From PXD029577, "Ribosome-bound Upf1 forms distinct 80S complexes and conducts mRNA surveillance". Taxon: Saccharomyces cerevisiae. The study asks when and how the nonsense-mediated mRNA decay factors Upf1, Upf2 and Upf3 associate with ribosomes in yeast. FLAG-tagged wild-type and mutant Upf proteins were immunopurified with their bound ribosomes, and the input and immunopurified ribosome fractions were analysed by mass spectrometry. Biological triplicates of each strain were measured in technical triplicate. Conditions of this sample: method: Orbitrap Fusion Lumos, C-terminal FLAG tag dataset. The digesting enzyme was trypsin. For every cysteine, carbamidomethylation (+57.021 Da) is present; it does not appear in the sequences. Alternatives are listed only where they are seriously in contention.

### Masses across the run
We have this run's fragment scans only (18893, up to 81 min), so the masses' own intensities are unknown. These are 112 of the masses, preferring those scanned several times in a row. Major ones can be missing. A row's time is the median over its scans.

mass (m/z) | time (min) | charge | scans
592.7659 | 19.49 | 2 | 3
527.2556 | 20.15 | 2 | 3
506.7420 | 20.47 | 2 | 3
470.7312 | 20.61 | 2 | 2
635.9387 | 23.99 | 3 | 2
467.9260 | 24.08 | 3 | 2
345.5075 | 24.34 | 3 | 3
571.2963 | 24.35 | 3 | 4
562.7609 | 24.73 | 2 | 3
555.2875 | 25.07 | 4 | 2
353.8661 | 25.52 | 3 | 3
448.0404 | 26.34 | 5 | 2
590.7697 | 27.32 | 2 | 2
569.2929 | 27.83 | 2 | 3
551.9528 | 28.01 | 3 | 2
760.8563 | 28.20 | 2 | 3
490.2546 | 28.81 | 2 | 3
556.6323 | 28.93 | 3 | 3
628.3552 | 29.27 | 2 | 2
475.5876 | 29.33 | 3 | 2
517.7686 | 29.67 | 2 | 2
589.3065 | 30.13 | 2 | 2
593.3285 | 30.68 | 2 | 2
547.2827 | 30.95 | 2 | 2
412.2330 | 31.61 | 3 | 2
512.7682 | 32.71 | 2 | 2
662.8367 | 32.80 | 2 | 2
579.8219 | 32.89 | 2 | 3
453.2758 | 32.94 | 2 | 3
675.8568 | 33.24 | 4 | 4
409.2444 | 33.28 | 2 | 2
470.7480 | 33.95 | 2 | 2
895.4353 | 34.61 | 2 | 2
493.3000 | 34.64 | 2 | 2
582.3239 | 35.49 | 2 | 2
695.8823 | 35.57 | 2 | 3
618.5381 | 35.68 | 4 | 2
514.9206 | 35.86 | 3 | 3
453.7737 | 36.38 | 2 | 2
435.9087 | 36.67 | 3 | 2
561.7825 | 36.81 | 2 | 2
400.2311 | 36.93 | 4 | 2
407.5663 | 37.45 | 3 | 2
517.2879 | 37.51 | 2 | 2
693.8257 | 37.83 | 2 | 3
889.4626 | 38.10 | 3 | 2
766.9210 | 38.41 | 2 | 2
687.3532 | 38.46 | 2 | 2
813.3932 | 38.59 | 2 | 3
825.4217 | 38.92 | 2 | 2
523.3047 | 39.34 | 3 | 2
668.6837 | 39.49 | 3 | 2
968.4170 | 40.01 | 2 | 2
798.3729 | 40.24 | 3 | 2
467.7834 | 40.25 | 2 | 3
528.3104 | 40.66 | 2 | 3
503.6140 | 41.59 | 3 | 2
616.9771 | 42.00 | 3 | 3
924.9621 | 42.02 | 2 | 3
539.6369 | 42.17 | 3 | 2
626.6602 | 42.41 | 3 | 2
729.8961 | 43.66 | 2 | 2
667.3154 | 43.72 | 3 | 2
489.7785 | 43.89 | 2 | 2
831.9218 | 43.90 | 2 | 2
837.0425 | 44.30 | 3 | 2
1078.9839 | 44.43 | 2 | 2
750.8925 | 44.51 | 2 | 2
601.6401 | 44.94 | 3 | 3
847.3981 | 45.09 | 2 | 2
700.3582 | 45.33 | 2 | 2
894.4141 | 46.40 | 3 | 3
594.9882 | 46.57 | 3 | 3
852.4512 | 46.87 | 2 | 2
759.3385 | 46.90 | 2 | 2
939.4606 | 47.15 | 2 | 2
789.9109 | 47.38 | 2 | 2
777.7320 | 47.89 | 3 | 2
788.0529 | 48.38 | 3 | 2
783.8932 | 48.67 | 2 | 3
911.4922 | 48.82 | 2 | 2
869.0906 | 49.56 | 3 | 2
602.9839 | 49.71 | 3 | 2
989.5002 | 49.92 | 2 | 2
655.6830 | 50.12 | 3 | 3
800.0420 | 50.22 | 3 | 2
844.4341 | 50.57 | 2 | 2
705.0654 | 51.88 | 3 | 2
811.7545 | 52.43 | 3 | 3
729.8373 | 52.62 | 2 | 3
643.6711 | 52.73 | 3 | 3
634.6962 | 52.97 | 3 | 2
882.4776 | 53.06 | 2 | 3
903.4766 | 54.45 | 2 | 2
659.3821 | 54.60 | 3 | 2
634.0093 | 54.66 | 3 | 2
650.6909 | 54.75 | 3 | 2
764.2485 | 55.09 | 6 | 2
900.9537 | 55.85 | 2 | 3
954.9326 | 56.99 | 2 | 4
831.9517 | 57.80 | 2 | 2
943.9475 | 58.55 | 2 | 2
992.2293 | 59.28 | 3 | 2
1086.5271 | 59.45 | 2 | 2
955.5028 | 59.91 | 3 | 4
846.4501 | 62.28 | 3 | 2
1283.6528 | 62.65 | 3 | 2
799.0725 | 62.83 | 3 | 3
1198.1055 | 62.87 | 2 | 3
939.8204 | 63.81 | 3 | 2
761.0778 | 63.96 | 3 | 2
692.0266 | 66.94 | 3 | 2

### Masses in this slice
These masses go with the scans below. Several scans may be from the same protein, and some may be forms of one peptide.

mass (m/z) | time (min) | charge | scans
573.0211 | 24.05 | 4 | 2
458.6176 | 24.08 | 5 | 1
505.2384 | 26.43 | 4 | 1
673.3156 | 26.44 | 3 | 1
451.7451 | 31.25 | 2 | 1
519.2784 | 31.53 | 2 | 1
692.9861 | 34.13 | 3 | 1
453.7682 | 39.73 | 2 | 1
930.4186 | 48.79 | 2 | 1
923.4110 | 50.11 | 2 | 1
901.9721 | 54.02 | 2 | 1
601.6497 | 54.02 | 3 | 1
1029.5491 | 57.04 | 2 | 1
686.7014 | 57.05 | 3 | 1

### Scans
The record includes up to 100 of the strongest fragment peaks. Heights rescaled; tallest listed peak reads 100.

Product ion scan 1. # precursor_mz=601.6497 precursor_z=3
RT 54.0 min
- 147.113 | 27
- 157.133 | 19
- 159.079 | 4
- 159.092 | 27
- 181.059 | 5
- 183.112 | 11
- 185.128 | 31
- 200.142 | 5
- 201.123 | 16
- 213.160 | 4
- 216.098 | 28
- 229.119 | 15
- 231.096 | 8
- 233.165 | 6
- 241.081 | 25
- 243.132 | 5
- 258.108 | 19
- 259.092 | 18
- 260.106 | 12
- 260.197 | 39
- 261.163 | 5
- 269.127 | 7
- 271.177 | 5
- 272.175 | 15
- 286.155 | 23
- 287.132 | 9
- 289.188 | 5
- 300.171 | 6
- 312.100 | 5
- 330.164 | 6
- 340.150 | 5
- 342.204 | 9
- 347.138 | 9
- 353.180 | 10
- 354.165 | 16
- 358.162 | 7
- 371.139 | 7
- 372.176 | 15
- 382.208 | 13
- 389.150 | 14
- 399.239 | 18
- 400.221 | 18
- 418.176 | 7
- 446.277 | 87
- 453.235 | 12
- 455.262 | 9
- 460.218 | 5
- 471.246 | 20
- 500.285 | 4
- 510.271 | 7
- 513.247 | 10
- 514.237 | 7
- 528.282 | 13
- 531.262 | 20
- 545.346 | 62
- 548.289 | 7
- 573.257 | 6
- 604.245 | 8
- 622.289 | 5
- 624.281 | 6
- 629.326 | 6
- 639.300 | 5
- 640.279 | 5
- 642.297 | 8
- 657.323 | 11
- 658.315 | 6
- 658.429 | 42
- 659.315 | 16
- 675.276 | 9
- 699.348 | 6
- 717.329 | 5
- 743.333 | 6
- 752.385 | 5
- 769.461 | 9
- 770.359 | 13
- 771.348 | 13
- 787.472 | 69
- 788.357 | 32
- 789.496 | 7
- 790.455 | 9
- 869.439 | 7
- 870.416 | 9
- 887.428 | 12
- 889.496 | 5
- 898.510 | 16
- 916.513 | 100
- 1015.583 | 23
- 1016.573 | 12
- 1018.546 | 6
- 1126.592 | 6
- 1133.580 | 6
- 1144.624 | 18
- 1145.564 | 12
Sequences that fit:
  LASQMQEVEEIVWLK (99%)
From: Ribosome assembly protein SQT1 (SQT1, P35184)
Assignments: y1 = 147.113 | a2 = 157.133 | imm(W) = 159.092 | b2 = 185.128 | internal EV-CO = 201.123 | internal IV = 213.160 | internal SQ = 216.098 | internal EV = 229.119 | internal EE-CO = 231.096 | internal EE-H2O = 241.081 | internal EI = 243.132 | internal QE = 258.108 | internal EE = 259.092 | internal QM = 260.106 | y2 = 260.197 | internal WL-CO = 272.175 | internal VW = 286.155 | internal ASQ = 287.132 | internal WL = 300.171 | internal EVE-H2O = 340.150 | internal EIV = 342.204 | internal SQM = 347.138 | internal EEI-H2O = 354.165 | internal EVE = 358.162 | internal MQE-H2O = 371.139 | internal EEI = 372.176 | b4-H2O = 382.208 | internal MQE = 389.150 | internal IVW = 399.239 | b4 = 400.221 | internal ASQM = 418.176 | y3 = 446.277 | internal VEEI = 471.246 | b5-H2O = 513.247 | b5-NH3 = 514.237 | internal EIVW = 528.282 | b5 = 531.262 | y4 = 545.346 | b6-NH3 = 642.297 | y5 = 658.429 | b6 = 659.315 | y6-H2O = 769.461 | y6 = 787.472 | b7 = 788.357 | b8 = 887.428 | y7-H2O = 898.510 | y7 = 916.513 | y8 = 1015.583 | y9 = 1144.624

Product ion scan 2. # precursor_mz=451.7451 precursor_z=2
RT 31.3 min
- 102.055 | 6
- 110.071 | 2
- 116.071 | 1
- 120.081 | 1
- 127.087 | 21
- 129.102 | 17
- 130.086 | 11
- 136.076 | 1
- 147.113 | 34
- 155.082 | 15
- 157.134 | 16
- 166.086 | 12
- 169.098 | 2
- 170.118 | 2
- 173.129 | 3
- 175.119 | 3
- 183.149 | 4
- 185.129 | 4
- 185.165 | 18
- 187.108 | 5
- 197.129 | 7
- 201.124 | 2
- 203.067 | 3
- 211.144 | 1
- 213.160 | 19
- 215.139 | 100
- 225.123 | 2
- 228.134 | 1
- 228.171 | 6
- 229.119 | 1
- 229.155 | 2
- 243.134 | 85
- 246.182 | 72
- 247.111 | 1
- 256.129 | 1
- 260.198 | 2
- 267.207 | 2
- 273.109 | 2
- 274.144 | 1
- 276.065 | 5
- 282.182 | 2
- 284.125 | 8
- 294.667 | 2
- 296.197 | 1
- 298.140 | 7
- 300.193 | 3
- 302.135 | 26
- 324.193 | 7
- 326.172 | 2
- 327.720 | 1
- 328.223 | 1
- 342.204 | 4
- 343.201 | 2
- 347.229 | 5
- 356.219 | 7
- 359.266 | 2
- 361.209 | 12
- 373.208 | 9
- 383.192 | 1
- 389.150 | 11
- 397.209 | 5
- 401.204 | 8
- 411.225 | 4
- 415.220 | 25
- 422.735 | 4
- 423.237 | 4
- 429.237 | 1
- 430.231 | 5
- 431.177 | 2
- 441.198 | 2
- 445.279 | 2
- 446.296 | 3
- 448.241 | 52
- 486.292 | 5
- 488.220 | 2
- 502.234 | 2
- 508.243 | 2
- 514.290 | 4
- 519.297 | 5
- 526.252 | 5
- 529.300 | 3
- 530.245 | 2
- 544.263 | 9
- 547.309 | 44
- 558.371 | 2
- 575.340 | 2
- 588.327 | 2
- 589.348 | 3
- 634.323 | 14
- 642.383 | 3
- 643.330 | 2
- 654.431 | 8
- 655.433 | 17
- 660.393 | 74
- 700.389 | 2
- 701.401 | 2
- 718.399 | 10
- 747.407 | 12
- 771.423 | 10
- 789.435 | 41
Sequences that fit:
  GPIDCLVK selected as M+1 (90%)
  IESPESIK (5%)
More than one peptide fits the precursor and some of the fragments.
From: Mitochondrial oxaloacetate transport protein (OAC1, P32332)
Assignments for the leading candidate: a2 = 127.087 | y1-H2O = 129.102 | y1-NH3 = 130.086 | y1 = 147.113 | b2 = 155.082 | y2-H2O = 228.171 | y2-NH3 = 229.155 | y2 = 246.182 | y3 = 359.266 | b4 = 383.192 | y7²⁺ = 422.735 | y7²⁺ iso1 = 423.237 | y4 = 519.297 | y5 = 634.323 | y6 = 747.407

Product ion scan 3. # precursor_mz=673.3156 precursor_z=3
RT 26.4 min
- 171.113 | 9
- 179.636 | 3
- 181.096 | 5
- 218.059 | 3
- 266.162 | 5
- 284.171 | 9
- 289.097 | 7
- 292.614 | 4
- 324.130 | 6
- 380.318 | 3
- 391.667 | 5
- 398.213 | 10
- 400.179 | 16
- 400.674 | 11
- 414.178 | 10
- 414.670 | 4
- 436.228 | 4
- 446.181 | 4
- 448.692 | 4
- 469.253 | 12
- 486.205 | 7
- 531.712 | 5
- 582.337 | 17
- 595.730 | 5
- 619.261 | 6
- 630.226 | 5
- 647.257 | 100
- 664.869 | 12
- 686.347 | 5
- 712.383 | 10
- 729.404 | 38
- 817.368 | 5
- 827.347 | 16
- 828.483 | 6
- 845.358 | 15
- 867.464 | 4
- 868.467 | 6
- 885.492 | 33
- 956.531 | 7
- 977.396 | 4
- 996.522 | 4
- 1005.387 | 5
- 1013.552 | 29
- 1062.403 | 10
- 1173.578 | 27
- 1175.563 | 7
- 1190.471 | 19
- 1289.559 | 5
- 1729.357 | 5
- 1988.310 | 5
Sequences that fit:
  RECSNPTCGAGVFLANHK (99%)
From: Ubiquitin-ribosomal protein eS31 fusion protein (RPS31, P05759)
Assignments: internal CG = 218.059 | y2-H2O = 266.162 | y2 = 284.171 | internal CGA = 289.097 | b5²⁺ = 324.130 | y3 = 398.213 | b7-H2O²⁺ = 414.178 | b7-NH3²⁺ = 414.670 | internal LANH = 436.228 | b3 = 446.181 | y4 = 469.253 | b9²⁺ = 531.712 | y5 = 582.337 | b11²⁺ = 595.730 | a5 = 619.261 | b5-NH3 = 630.226 | b5 = 647.257 | y13²⁺ = 686.347 | y6-NH3 = 712.383 | y6 = 729.404 | b7-H2O = 827.347 | y7 = 828.483 | b7 = 845.358 | y8-NH3 = 868.467 | y8 = 885.492 | y9 = 956.531 | a8 = 977.396 | y10-NH3 = 996.522 | b8 = 1005.387 | y10 = 1013.552 | b9 = 1062.403 | y11 = 1173.578 | b11 = 1190.471

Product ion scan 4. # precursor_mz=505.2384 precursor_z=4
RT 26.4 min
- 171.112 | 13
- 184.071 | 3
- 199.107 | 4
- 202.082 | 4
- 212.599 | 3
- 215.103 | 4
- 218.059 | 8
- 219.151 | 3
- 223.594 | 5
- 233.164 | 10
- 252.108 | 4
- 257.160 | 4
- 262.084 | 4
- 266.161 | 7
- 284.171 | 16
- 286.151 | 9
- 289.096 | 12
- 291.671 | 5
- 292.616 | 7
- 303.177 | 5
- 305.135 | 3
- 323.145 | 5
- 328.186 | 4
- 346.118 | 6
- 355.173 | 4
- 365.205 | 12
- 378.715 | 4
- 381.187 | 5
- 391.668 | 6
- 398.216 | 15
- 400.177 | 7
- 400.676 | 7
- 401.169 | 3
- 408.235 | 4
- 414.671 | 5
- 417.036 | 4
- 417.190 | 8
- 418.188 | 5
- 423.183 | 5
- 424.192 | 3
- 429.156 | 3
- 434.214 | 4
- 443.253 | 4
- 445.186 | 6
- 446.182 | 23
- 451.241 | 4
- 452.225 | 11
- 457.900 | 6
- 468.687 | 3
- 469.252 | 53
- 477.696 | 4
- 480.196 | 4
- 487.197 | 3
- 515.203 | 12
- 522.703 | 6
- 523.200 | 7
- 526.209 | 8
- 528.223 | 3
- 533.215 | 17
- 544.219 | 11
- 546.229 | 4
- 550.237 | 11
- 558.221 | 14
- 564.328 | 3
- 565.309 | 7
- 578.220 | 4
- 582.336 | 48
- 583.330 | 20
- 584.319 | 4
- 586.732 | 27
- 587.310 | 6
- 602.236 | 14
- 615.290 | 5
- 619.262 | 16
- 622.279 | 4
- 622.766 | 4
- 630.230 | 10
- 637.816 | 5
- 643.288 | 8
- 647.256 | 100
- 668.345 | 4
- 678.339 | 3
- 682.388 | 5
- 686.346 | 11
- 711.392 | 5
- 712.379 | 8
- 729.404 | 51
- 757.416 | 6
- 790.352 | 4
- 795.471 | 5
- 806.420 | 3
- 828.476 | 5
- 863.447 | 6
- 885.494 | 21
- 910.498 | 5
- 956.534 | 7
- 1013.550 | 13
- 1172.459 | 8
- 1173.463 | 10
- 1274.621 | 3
Same neutral mass as scan 3, in a different charge state and at about the same time. Shared peaks include that scan's y4, y5, y6, y7, y8, y9, y10 and y13²⁺.
Sequences that fit:
  RECSNPTCGAGVFLANHK (99%)
From: Ubiquitin-ribosomal protein eS31 fusion protein (RPS31, P05759)
Assignments: internal PT-CO = 171.112 | internal SN-H2O = 184.071 | internal PT = 199.107 | internal SN = 202.082 | internal CG = 218.059 | b3²⁺ = 223.594 | internal NH = 252.108 | internal TC = 262.084 | y2-H2O = 266.161 | y2 = 284.171 | b2 = 286.151 | internal CGA = 289.096 | y5²⁺ = 291.671 | internal ANH = 323.145 | internal CGAG = 346.118 | y6²⁺ = 365.205 | y3-NH3 = 381.187 | y3 = 398.216 | b7-NH3²⁺ = 414.671 | a3 = 418.188 | b7²⁺ = 423.183 | b3-NH3 = 429.156 | y8²⁺ = 443.253 | b3 = 446.182 | y4-H2O = 451.241 | y4-NH3 = 452.225 | y13³⁺ = 457.900 | y4 = 469.252 | internal PTCGA = 487.197 | b4-H2O = 515.203 | b9-H2O²⁺ = 522.703 | b9-NH3²⁺ = 523.200 | b4 = 533.215 | internal PTCGAG = 544.219 | b10-H2O²⁺ = 558.221 | y5-NH3 = 565.309 | y5 = 582.336 | b11-H2O²⁺ = 586.732 | a5 = 619.262 | b5-NH3 = 630.230 | y12²⁺ = 637.816 | b5 = 647.256 | y13²⁺ = 686.346 | y6-NH3 = 712.379 | y6 = 729.404 | y7 = 828.476 | y8 = 885.494 | y9 = 956.534 | y10 = 1013.550 | b11-H2O = 1172.459 | b11-H2O iso1 = 1173.463 | y12 = 1274.621

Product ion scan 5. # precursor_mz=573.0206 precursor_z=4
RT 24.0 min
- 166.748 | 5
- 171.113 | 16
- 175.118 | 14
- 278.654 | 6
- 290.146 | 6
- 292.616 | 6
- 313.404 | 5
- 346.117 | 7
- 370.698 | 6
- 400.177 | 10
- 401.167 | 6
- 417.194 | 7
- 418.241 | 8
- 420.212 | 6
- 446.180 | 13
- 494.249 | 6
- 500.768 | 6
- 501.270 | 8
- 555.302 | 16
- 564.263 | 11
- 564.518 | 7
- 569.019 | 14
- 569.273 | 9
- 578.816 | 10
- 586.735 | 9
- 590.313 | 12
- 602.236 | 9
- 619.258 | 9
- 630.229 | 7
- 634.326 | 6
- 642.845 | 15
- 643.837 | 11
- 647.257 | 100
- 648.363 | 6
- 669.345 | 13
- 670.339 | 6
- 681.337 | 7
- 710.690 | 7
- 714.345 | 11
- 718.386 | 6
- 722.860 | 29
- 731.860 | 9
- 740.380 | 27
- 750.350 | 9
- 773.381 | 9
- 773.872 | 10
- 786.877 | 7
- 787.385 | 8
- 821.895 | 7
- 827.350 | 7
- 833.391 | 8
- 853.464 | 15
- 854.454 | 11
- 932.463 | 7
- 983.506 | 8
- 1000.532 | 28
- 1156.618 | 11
Against scan 3, this peptide measures about 271.13 Da heavier. The peaks in common include that scan's b3 and b5. Moved by the same mass: that scan's y2 to 555.302 (y4 here), y3 to 669.345 (y5 here), y4 to 740.380 (y6 here), y5 to 853.464 (y7 here), y6 to 1000.532 (y8 here).
Sequences that fit:
  RECSNPTCGAGVFLANHKDR (99%)
From: Ubiquitin-ribosomal protein eS31 fusion protein (RPS31, P05759)
Assignments: y1 = 175.118 | y2 = 290.146 | internal CGAG = 346.117 | y6²⁺ = 370.698 | y3 = 418.241 | b3 = 446.180 | y8²⁺ = 500.768 | y8²⁺ iso1 = 501.270 | y4 = 555.302 | y10²⁺ = 578.816 | b11-H2O²⁺ = 586.735 | a5 = 619.258 | b5-NH3 = 630.229 | y12-NH3²⁺ = 634.326 | y12²⁺ = 642.845 | b5 = 647.257 | y5 = 669.345 | y13-NH3²⁺ = 714.345 | y13²⁺ = 722.860 | y6 = 740.380 | y14²⁺ = 773.381 | b7-H2O = 827.350 | y7 = 853.464 | y8-NH3 = 983.506 | y8 = 1000.532 | y10 = 1156.618

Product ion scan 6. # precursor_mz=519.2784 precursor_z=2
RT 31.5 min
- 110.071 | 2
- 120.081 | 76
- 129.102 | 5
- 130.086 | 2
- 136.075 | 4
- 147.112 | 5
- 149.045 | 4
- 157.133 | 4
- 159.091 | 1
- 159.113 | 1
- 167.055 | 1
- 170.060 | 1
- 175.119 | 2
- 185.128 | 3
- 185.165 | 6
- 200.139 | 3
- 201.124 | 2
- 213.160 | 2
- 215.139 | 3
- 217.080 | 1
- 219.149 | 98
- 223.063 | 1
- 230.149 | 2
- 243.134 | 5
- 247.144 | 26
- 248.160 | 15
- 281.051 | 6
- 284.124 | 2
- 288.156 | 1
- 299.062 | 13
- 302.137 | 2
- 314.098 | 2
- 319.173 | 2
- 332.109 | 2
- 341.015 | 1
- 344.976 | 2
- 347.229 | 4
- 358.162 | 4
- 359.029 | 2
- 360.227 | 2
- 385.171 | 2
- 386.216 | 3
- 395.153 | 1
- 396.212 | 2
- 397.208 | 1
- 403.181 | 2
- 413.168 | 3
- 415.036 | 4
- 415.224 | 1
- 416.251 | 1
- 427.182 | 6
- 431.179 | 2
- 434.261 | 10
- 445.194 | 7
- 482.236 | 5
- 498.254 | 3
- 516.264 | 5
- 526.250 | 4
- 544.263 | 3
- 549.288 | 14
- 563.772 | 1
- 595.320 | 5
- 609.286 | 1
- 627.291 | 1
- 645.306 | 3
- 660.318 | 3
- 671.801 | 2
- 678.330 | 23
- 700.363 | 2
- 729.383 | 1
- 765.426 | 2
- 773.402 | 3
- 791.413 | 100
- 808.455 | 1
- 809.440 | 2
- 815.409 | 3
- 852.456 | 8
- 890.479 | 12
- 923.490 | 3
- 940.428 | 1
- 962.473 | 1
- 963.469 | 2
Sequences that fit:
  FVLEDSVTK (99%)
From: Ribosome assembly protein SQT1 (SQT1, P35184)
Assignments: imm(F) = 120.081 | y1-H2O = 129.102 | y1-NH3 = 130.086 | y1 = 147.112 | internal VL-CO = 185.165 | internal VT = 201.124 | internal VL = 213.160 | internal LE-CO = 215.139 | a2 = 219.149 | y2-H2O = 230.149 | internal LE = 243.134 | b2 = 247.144 | y2 = 248.160 | internal DSV-H2O = 284.124 | internal SVT = 288.156 | internal DSV = 302.137 | internal EDS-H2O = 314.098 | internal EDS = 332.109 | y3 = 347.229 | internal LED = 358.162 | b3 = 360.227 | y7²⁺ = 396.212 | internal DSVT = 403.181 | y4-H2O = 416.251 | internal EDSV = 431.179 | y4 = 434.261 | internal LEDS = 445.194 | y5 = 549.288 | y6-H2O = 660.318 | y6 = 678.330 | y7-H2O = 773.402 | y7 = 791.413 | y8 = 890.479

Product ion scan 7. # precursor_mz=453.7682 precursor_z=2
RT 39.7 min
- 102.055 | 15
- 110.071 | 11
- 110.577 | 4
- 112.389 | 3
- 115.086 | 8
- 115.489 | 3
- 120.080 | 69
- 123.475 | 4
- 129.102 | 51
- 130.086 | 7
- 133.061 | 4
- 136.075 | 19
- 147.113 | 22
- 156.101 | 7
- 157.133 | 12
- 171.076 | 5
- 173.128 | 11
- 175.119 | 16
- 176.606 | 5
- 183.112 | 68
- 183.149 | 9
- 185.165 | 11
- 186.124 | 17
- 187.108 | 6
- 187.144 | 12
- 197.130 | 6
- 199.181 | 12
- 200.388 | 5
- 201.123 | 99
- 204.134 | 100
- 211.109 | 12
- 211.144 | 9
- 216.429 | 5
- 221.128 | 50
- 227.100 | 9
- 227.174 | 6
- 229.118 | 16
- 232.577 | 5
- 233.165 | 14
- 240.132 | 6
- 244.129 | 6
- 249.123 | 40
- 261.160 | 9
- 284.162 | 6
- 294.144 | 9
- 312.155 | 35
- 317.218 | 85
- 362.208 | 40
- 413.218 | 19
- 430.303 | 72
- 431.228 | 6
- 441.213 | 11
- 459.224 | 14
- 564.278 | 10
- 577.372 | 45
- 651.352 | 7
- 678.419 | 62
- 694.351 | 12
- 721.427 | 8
Sequences that fit:
  EVTFLLGK (99%)
From: V-type proton ATPase subunit a, Golgi isoform (STV1, P37296)
Assignments: a1 = 102.055 | imm(F) = 120.080 | y1-H2O = 129.102 | y1-NH3 = 130.086 | y1 = 147.113 | y2-H2O = 186.124 | y2-NH3 = 187.108 | internal LL-CO = 199.181 | a2 = 201.123 | y2 = 204.134 | b2-H2O = 211.109 | internal TF-CO = 221.128 | internal LL = 227.174 | b2 = 229.118 | internal FL-CO = 233.165 | internal TF = 249.123 | internal FL = 261.160 | b3-H2O = 312.155 | y3 = 317.218 | internal TFL = 362.208 | y4 = 430.303 | b4-H2O = 459.224 | y5 = 577.372 | y6 = 678.419

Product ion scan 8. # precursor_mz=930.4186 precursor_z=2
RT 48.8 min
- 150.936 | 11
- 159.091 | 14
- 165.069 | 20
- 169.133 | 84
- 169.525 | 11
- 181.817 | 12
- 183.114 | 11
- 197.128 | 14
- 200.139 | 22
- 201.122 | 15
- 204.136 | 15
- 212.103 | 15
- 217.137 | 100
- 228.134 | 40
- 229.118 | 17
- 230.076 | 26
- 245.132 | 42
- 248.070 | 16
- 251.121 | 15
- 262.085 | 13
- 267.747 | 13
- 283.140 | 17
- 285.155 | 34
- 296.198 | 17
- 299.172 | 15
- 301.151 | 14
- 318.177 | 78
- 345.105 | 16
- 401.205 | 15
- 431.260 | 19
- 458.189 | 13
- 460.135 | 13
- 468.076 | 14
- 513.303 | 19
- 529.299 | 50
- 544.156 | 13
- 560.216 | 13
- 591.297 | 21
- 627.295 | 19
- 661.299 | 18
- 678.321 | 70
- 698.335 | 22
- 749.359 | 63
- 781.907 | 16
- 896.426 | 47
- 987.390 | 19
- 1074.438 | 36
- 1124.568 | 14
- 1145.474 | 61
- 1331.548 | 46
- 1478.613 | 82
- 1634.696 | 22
Sequences that fit:
  LMFDNDDLFASCINGK (99%)
From: Ribosome assembly protein SQT1 (SQT1, P35184)
Assignments: y2 = 204.136 | a2 = 217.137 | b2 = 245.132 | internal ING = 285.155 | y3-NH3 = 301.151 | y3 = 318.177 | internal DND = 345.105 | y4 = 431.260 | internal NDDL = 458.189 | y5 = 591.297 | y6-NH3 = 661.299 | y6 = 678.321 | y7 = 749.359 | y8 = 896.426

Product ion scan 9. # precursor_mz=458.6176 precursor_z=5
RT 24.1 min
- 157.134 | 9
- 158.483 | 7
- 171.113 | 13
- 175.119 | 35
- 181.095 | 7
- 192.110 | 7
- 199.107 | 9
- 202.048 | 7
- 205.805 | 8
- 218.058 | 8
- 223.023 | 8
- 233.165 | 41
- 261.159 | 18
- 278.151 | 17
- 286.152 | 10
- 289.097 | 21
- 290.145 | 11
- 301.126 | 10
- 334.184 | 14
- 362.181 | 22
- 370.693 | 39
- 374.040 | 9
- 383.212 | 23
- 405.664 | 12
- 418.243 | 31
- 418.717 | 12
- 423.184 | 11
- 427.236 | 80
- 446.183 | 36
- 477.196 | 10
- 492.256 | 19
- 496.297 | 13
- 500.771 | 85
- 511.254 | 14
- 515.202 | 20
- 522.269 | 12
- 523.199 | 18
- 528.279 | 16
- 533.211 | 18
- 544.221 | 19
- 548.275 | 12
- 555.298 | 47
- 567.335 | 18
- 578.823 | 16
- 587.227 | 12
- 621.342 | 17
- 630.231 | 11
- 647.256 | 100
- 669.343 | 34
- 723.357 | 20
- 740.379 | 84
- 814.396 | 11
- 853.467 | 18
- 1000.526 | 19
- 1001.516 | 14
Same neutral mass as scan 5, in a different charge state and at about the same time. The peaks in common include that scan's y4, y5, y6, y6²⁺, y7, y8, y8²⁺ and y10²⁺.
Sequences that fit:
  RECSNPTCGAGVFLANHKDR (99%)
From: Ubiquitin-ribosomal protein eS31 fusion protein (RPS31, P05759)
Assignments: internal PT-CO = 171.113 | y1 = 175.119 | internal PT = 199.107 | internal CG = 218.058 | internal FL-CO = 233.165 | internal FL = 261.159 | y4²⁺ = 278.151 | b2 = 286.152 | internal CGA = 289.097 | y2 = 290.145 | y8³⁺ = 334.184 | y6-NH3²⁺ = 362.181 | y6²⁺ = 370.693 | y3 = 418.243 | y7-NH3²⁺ = 418.717 | b7²⁺ = 423.184 | y7²⁺ = 427.236 | b3 = 446.183 | y8-NH3²⁺ = 492.256 | y8²⁺ = 500.771 | b4-H2O = 515.202 | b9-NH3²⁺ = 523.199 | b4 = 533.211 | internal PTCGAG = 544.221 | y15³⁺ = 548.275 | y4 = 555.298 | y10²⁺ = 578.823 | b11-NH3²⁺ = 587.227 | b5-NH3 = 630.231 | b5 = 647.256 | y5 = 669.343 | y6-NH3 = 723.357 | y6 = 740.379 | y7 = 853.467 | y8 = 1000.526

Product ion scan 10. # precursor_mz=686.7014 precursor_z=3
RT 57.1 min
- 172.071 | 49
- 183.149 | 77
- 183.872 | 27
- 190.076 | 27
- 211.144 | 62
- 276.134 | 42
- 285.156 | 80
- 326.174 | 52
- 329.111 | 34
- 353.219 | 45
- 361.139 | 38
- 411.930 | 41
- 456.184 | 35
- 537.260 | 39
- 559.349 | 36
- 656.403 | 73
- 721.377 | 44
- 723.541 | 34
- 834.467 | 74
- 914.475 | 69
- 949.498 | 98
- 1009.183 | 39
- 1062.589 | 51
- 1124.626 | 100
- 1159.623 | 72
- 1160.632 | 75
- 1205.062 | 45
Sequences that fit:
  GNLIFQNFPIEEPLLEGK (90%)
From: V-type proton ATPase subunit a, Golgi isoform (STV1, P37296)
Assignments: b2 = 172.071 | b3 = 285.156 | y5 = 559.349 | y6 = 656.403 | y8 = 914.475 | y10 = 1124.626

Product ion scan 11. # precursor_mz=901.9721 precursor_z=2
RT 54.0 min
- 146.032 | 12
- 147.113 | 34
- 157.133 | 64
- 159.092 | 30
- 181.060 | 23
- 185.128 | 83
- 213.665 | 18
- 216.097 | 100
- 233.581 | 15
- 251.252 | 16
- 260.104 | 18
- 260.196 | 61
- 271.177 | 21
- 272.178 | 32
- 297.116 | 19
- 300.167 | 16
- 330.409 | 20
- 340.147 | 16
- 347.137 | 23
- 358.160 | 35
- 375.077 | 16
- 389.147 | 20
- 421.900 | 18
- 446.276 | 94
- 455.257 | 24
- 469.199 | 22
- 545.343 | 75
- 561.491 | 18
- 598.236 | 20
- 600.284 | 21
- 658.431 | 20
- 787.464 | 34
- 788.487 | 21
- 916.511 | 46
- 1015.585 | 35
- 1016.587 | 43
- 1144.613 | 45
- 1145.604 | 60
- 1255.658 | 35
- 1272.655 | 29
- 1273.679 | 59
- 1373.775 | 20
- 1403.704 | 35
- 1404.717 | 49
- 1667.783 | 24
Same neutral mass as scan 1, in a different charge state and at about the same time. The peaks in common include scan 1's y2, y3, y4, y5, y6, y7, y8 and y9.
Sequences that fit:
  LASQMQEVEEIVWLK (99%)
From: Ribosome assembly protein SQT1 (SQT1, P35184)
Assignments: y1 = 147.113 | a2 = 157.133 | imm(W) = 159.092 | b2 = 185.128 | internal SQ = 216.097 | internal QM = 260.104 | y2 = 260.196 | internal EVE-H2O = 340.147 | internal SQM = 347.137 | internal EVE = 358.160 | internal MQE = 389.147 | y3 = 446.276 | y4 = 545.343 | y5 = 658.431 | y6 = 787.464 | y7 = 916.511 | y8 = 1015.585 | y8 iso1 = 1016.587 | y9 = 1144.613 | y10-NH3 = 1255.658 | y11 = 1403.704 | y11 iso1 = 1404.717

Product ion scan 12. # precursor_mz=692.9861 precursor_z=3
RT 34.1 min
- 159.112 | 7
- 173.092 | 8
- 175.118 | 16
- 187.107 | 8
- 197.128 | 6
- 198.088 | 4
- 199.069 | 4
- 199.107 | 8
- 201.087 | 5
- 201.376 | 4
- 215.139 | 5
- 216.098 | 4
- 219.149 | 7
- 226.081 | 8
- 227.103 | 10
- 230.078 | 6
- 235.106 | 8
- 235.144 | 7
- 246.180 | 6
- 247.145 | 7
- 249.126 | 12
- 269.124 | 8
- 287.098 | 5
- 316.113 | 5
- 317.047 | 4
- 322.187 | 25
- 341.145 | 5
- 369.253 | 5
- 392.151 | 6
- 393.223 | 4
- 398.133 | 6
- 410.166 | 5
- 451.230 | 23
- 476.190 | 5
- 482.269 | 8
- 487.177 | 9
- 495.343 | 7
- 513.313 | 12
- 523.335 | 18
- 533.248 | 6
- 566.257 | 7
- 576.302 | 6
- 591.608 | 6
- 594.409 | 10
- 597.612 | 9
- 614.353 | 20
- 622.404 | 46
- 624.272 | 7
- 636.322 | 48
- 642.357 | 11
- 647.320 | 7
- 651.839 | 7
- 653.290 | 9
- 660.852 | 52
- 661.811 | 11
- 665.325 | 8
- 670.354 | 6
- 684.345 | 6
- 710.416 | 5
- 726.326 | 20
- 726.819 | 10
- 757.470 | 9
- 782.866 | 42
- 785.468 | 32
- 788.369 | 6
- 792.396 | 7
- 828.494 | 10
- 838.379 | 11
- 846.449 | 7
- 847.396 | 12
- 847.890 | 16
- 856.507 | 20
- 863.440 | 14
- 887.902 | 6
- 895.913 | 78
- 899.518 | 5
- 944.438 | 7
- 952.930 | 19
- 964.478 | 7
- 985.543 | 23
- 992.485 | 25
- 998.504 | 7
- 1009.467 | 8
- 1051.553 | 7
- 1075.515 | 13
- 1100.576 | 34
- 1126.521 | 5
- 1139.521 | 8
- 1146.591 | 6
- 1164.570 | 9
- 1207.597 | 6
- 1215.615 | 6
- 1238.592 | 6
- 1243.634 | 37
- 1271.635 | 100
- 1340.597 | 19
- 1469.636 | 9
Sequences that fit:
  ATNPEIEQEERDVDEFR (99%)
From: V-type proton ATPase subunit a, Golgi isoform (STV1, P37296)
Assignments: b2 = 173.092 | y1 = 175.118 | b3-H2O = 269.124 | y2 = 322.187 | internal NPE = 341.145 | y3 = 451.230 | y8²⁺ = 533.248 | y4 = 566.257 | y14³⁺ = 597.612 | y5-H2O = 647.320 | y10-NH3²⁺ = 653.290 | y5 = 665.325 | y11²⁺ = 726.326 | y12²⁺ = 782.866 | y13-H2O²⁺ = 838.379 | y13²⁺ = 847.396 | y13²⁺ iso1 = 847.890 | y14²⁺ = 895.913 | y15²⁺ = 952.930

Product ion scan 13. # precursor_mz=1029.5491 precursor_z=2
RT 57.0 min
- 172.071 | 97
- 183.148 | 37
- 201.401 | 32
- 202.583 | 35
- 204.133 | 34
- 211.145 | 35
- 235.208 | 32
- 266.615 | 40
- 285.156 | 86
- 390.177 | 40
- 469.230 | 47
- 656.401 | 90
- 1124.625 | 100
Same neutral mass as scan 10, in a different charge state and at about the same time. Shared peaks include that scan's b2, b3, y6 and y10.
Sequences that fit:
  GNLIFQNFPIEEPLLEGK (90%)
From: V-type proton ATPase subunit a, Golgi isoform (STV1, P37296)
Assignments: b2 = 172.071 | internal PI-CO = 183.148 | y2 = 204.133 | internal PI = 211.145 | b3 = 285.156 | internal FQN = 390.177 | internal PIEE = 469.230 | y6 = 656.401 | y10 = 1124.625

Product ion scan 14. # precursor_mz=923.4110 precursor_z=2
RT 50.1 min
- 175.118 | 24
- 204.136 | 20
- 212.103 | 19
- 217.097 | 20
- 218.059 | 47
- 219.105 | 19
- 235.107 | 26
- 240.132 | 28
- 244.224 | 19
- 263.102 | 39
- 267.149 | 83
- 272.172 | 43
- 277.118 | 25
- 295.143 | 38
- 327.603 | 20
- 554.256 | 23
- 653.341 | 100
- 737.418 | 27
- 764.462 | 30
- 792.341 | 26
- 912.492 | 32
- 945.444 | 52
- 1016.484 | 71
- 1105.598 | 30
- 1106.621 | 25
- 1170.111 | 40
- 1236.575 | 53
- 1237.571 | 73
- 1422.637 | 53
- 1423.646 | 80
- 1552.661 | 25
Sequences that fit:
  FFEGEGYAYEPFSFR (99%)
From: V-type proton ATPase subunit a, Golgi isoform (STV1, P37296)
Assignments: y1 = 175.118 | a2 = 267.149 | b2 = 295.143 | y5 = 653.341 | y7 = 945.444 | y8 = 1016.484 | y10 = 1236.575 | y10 iso1 = 1237.571 | y12 = 1422.637 | y12 iso1 = 1423.646

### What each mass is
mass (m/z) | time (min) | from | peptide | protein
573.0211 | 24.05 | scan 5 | RECSNPTCGAGVFLANHKDR | RPS31
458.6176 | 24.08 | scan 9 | RECSNPTCGAGVFLANHKDR | RPS31
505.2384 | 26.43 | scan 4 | RECSNPTCGAGVFLANHK | RPS31
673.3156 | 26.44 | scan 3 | RECSNPTCGAGVFLANHK | RPS31
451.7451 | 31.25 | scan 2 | GPIDCLVK selected as M+1 | OAC1
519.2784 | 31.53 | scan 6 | FVLEDSVTK | SQT1
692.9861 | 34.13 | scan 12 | ATNPEIEQEERDVDEFR | STV1
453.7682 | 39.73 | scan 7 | EVTFLLGK | STV1
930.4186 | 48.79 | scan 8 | LMFDNDDLFASCINGK | SQT1
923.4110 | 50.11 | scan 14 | FFEGEGYAYEPFSFR | STV1
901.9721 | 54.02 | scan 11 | LASQMQEVEEIVWLK | SQT1
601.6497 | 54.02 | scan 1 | LASQMQEVEEIVWLK | SQT1
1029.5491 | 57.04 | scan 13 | GNLIFQNFPIEEPLLEGK | STV1
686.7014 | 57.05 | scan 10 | GNLIFQNFPIEEPLLEGK | STV1

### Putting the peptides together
- Scans 1, 6, 8 and 11: 3 peptides of Ribosome assembly protein SQT1 (SQT1, P35184). These scans cover residues 147-161 and 349-373 of its 431 residues.
- Scans 3, 4, 5 and 9: 2 peptides of Ubiquitin-ribosomal protein eS31 fusion protein (RPS31, P05759). These scans cover residues 119-138 of its 152 residues.
- Scans 7, 10, 12, 13 and 14: 4 peptides of V-type proton ATPase subunit a, Golgi isoform (STV1, P37296). These scans cover residues 27-34, 171-187, 262-279 and 872-886 of its 890 residues.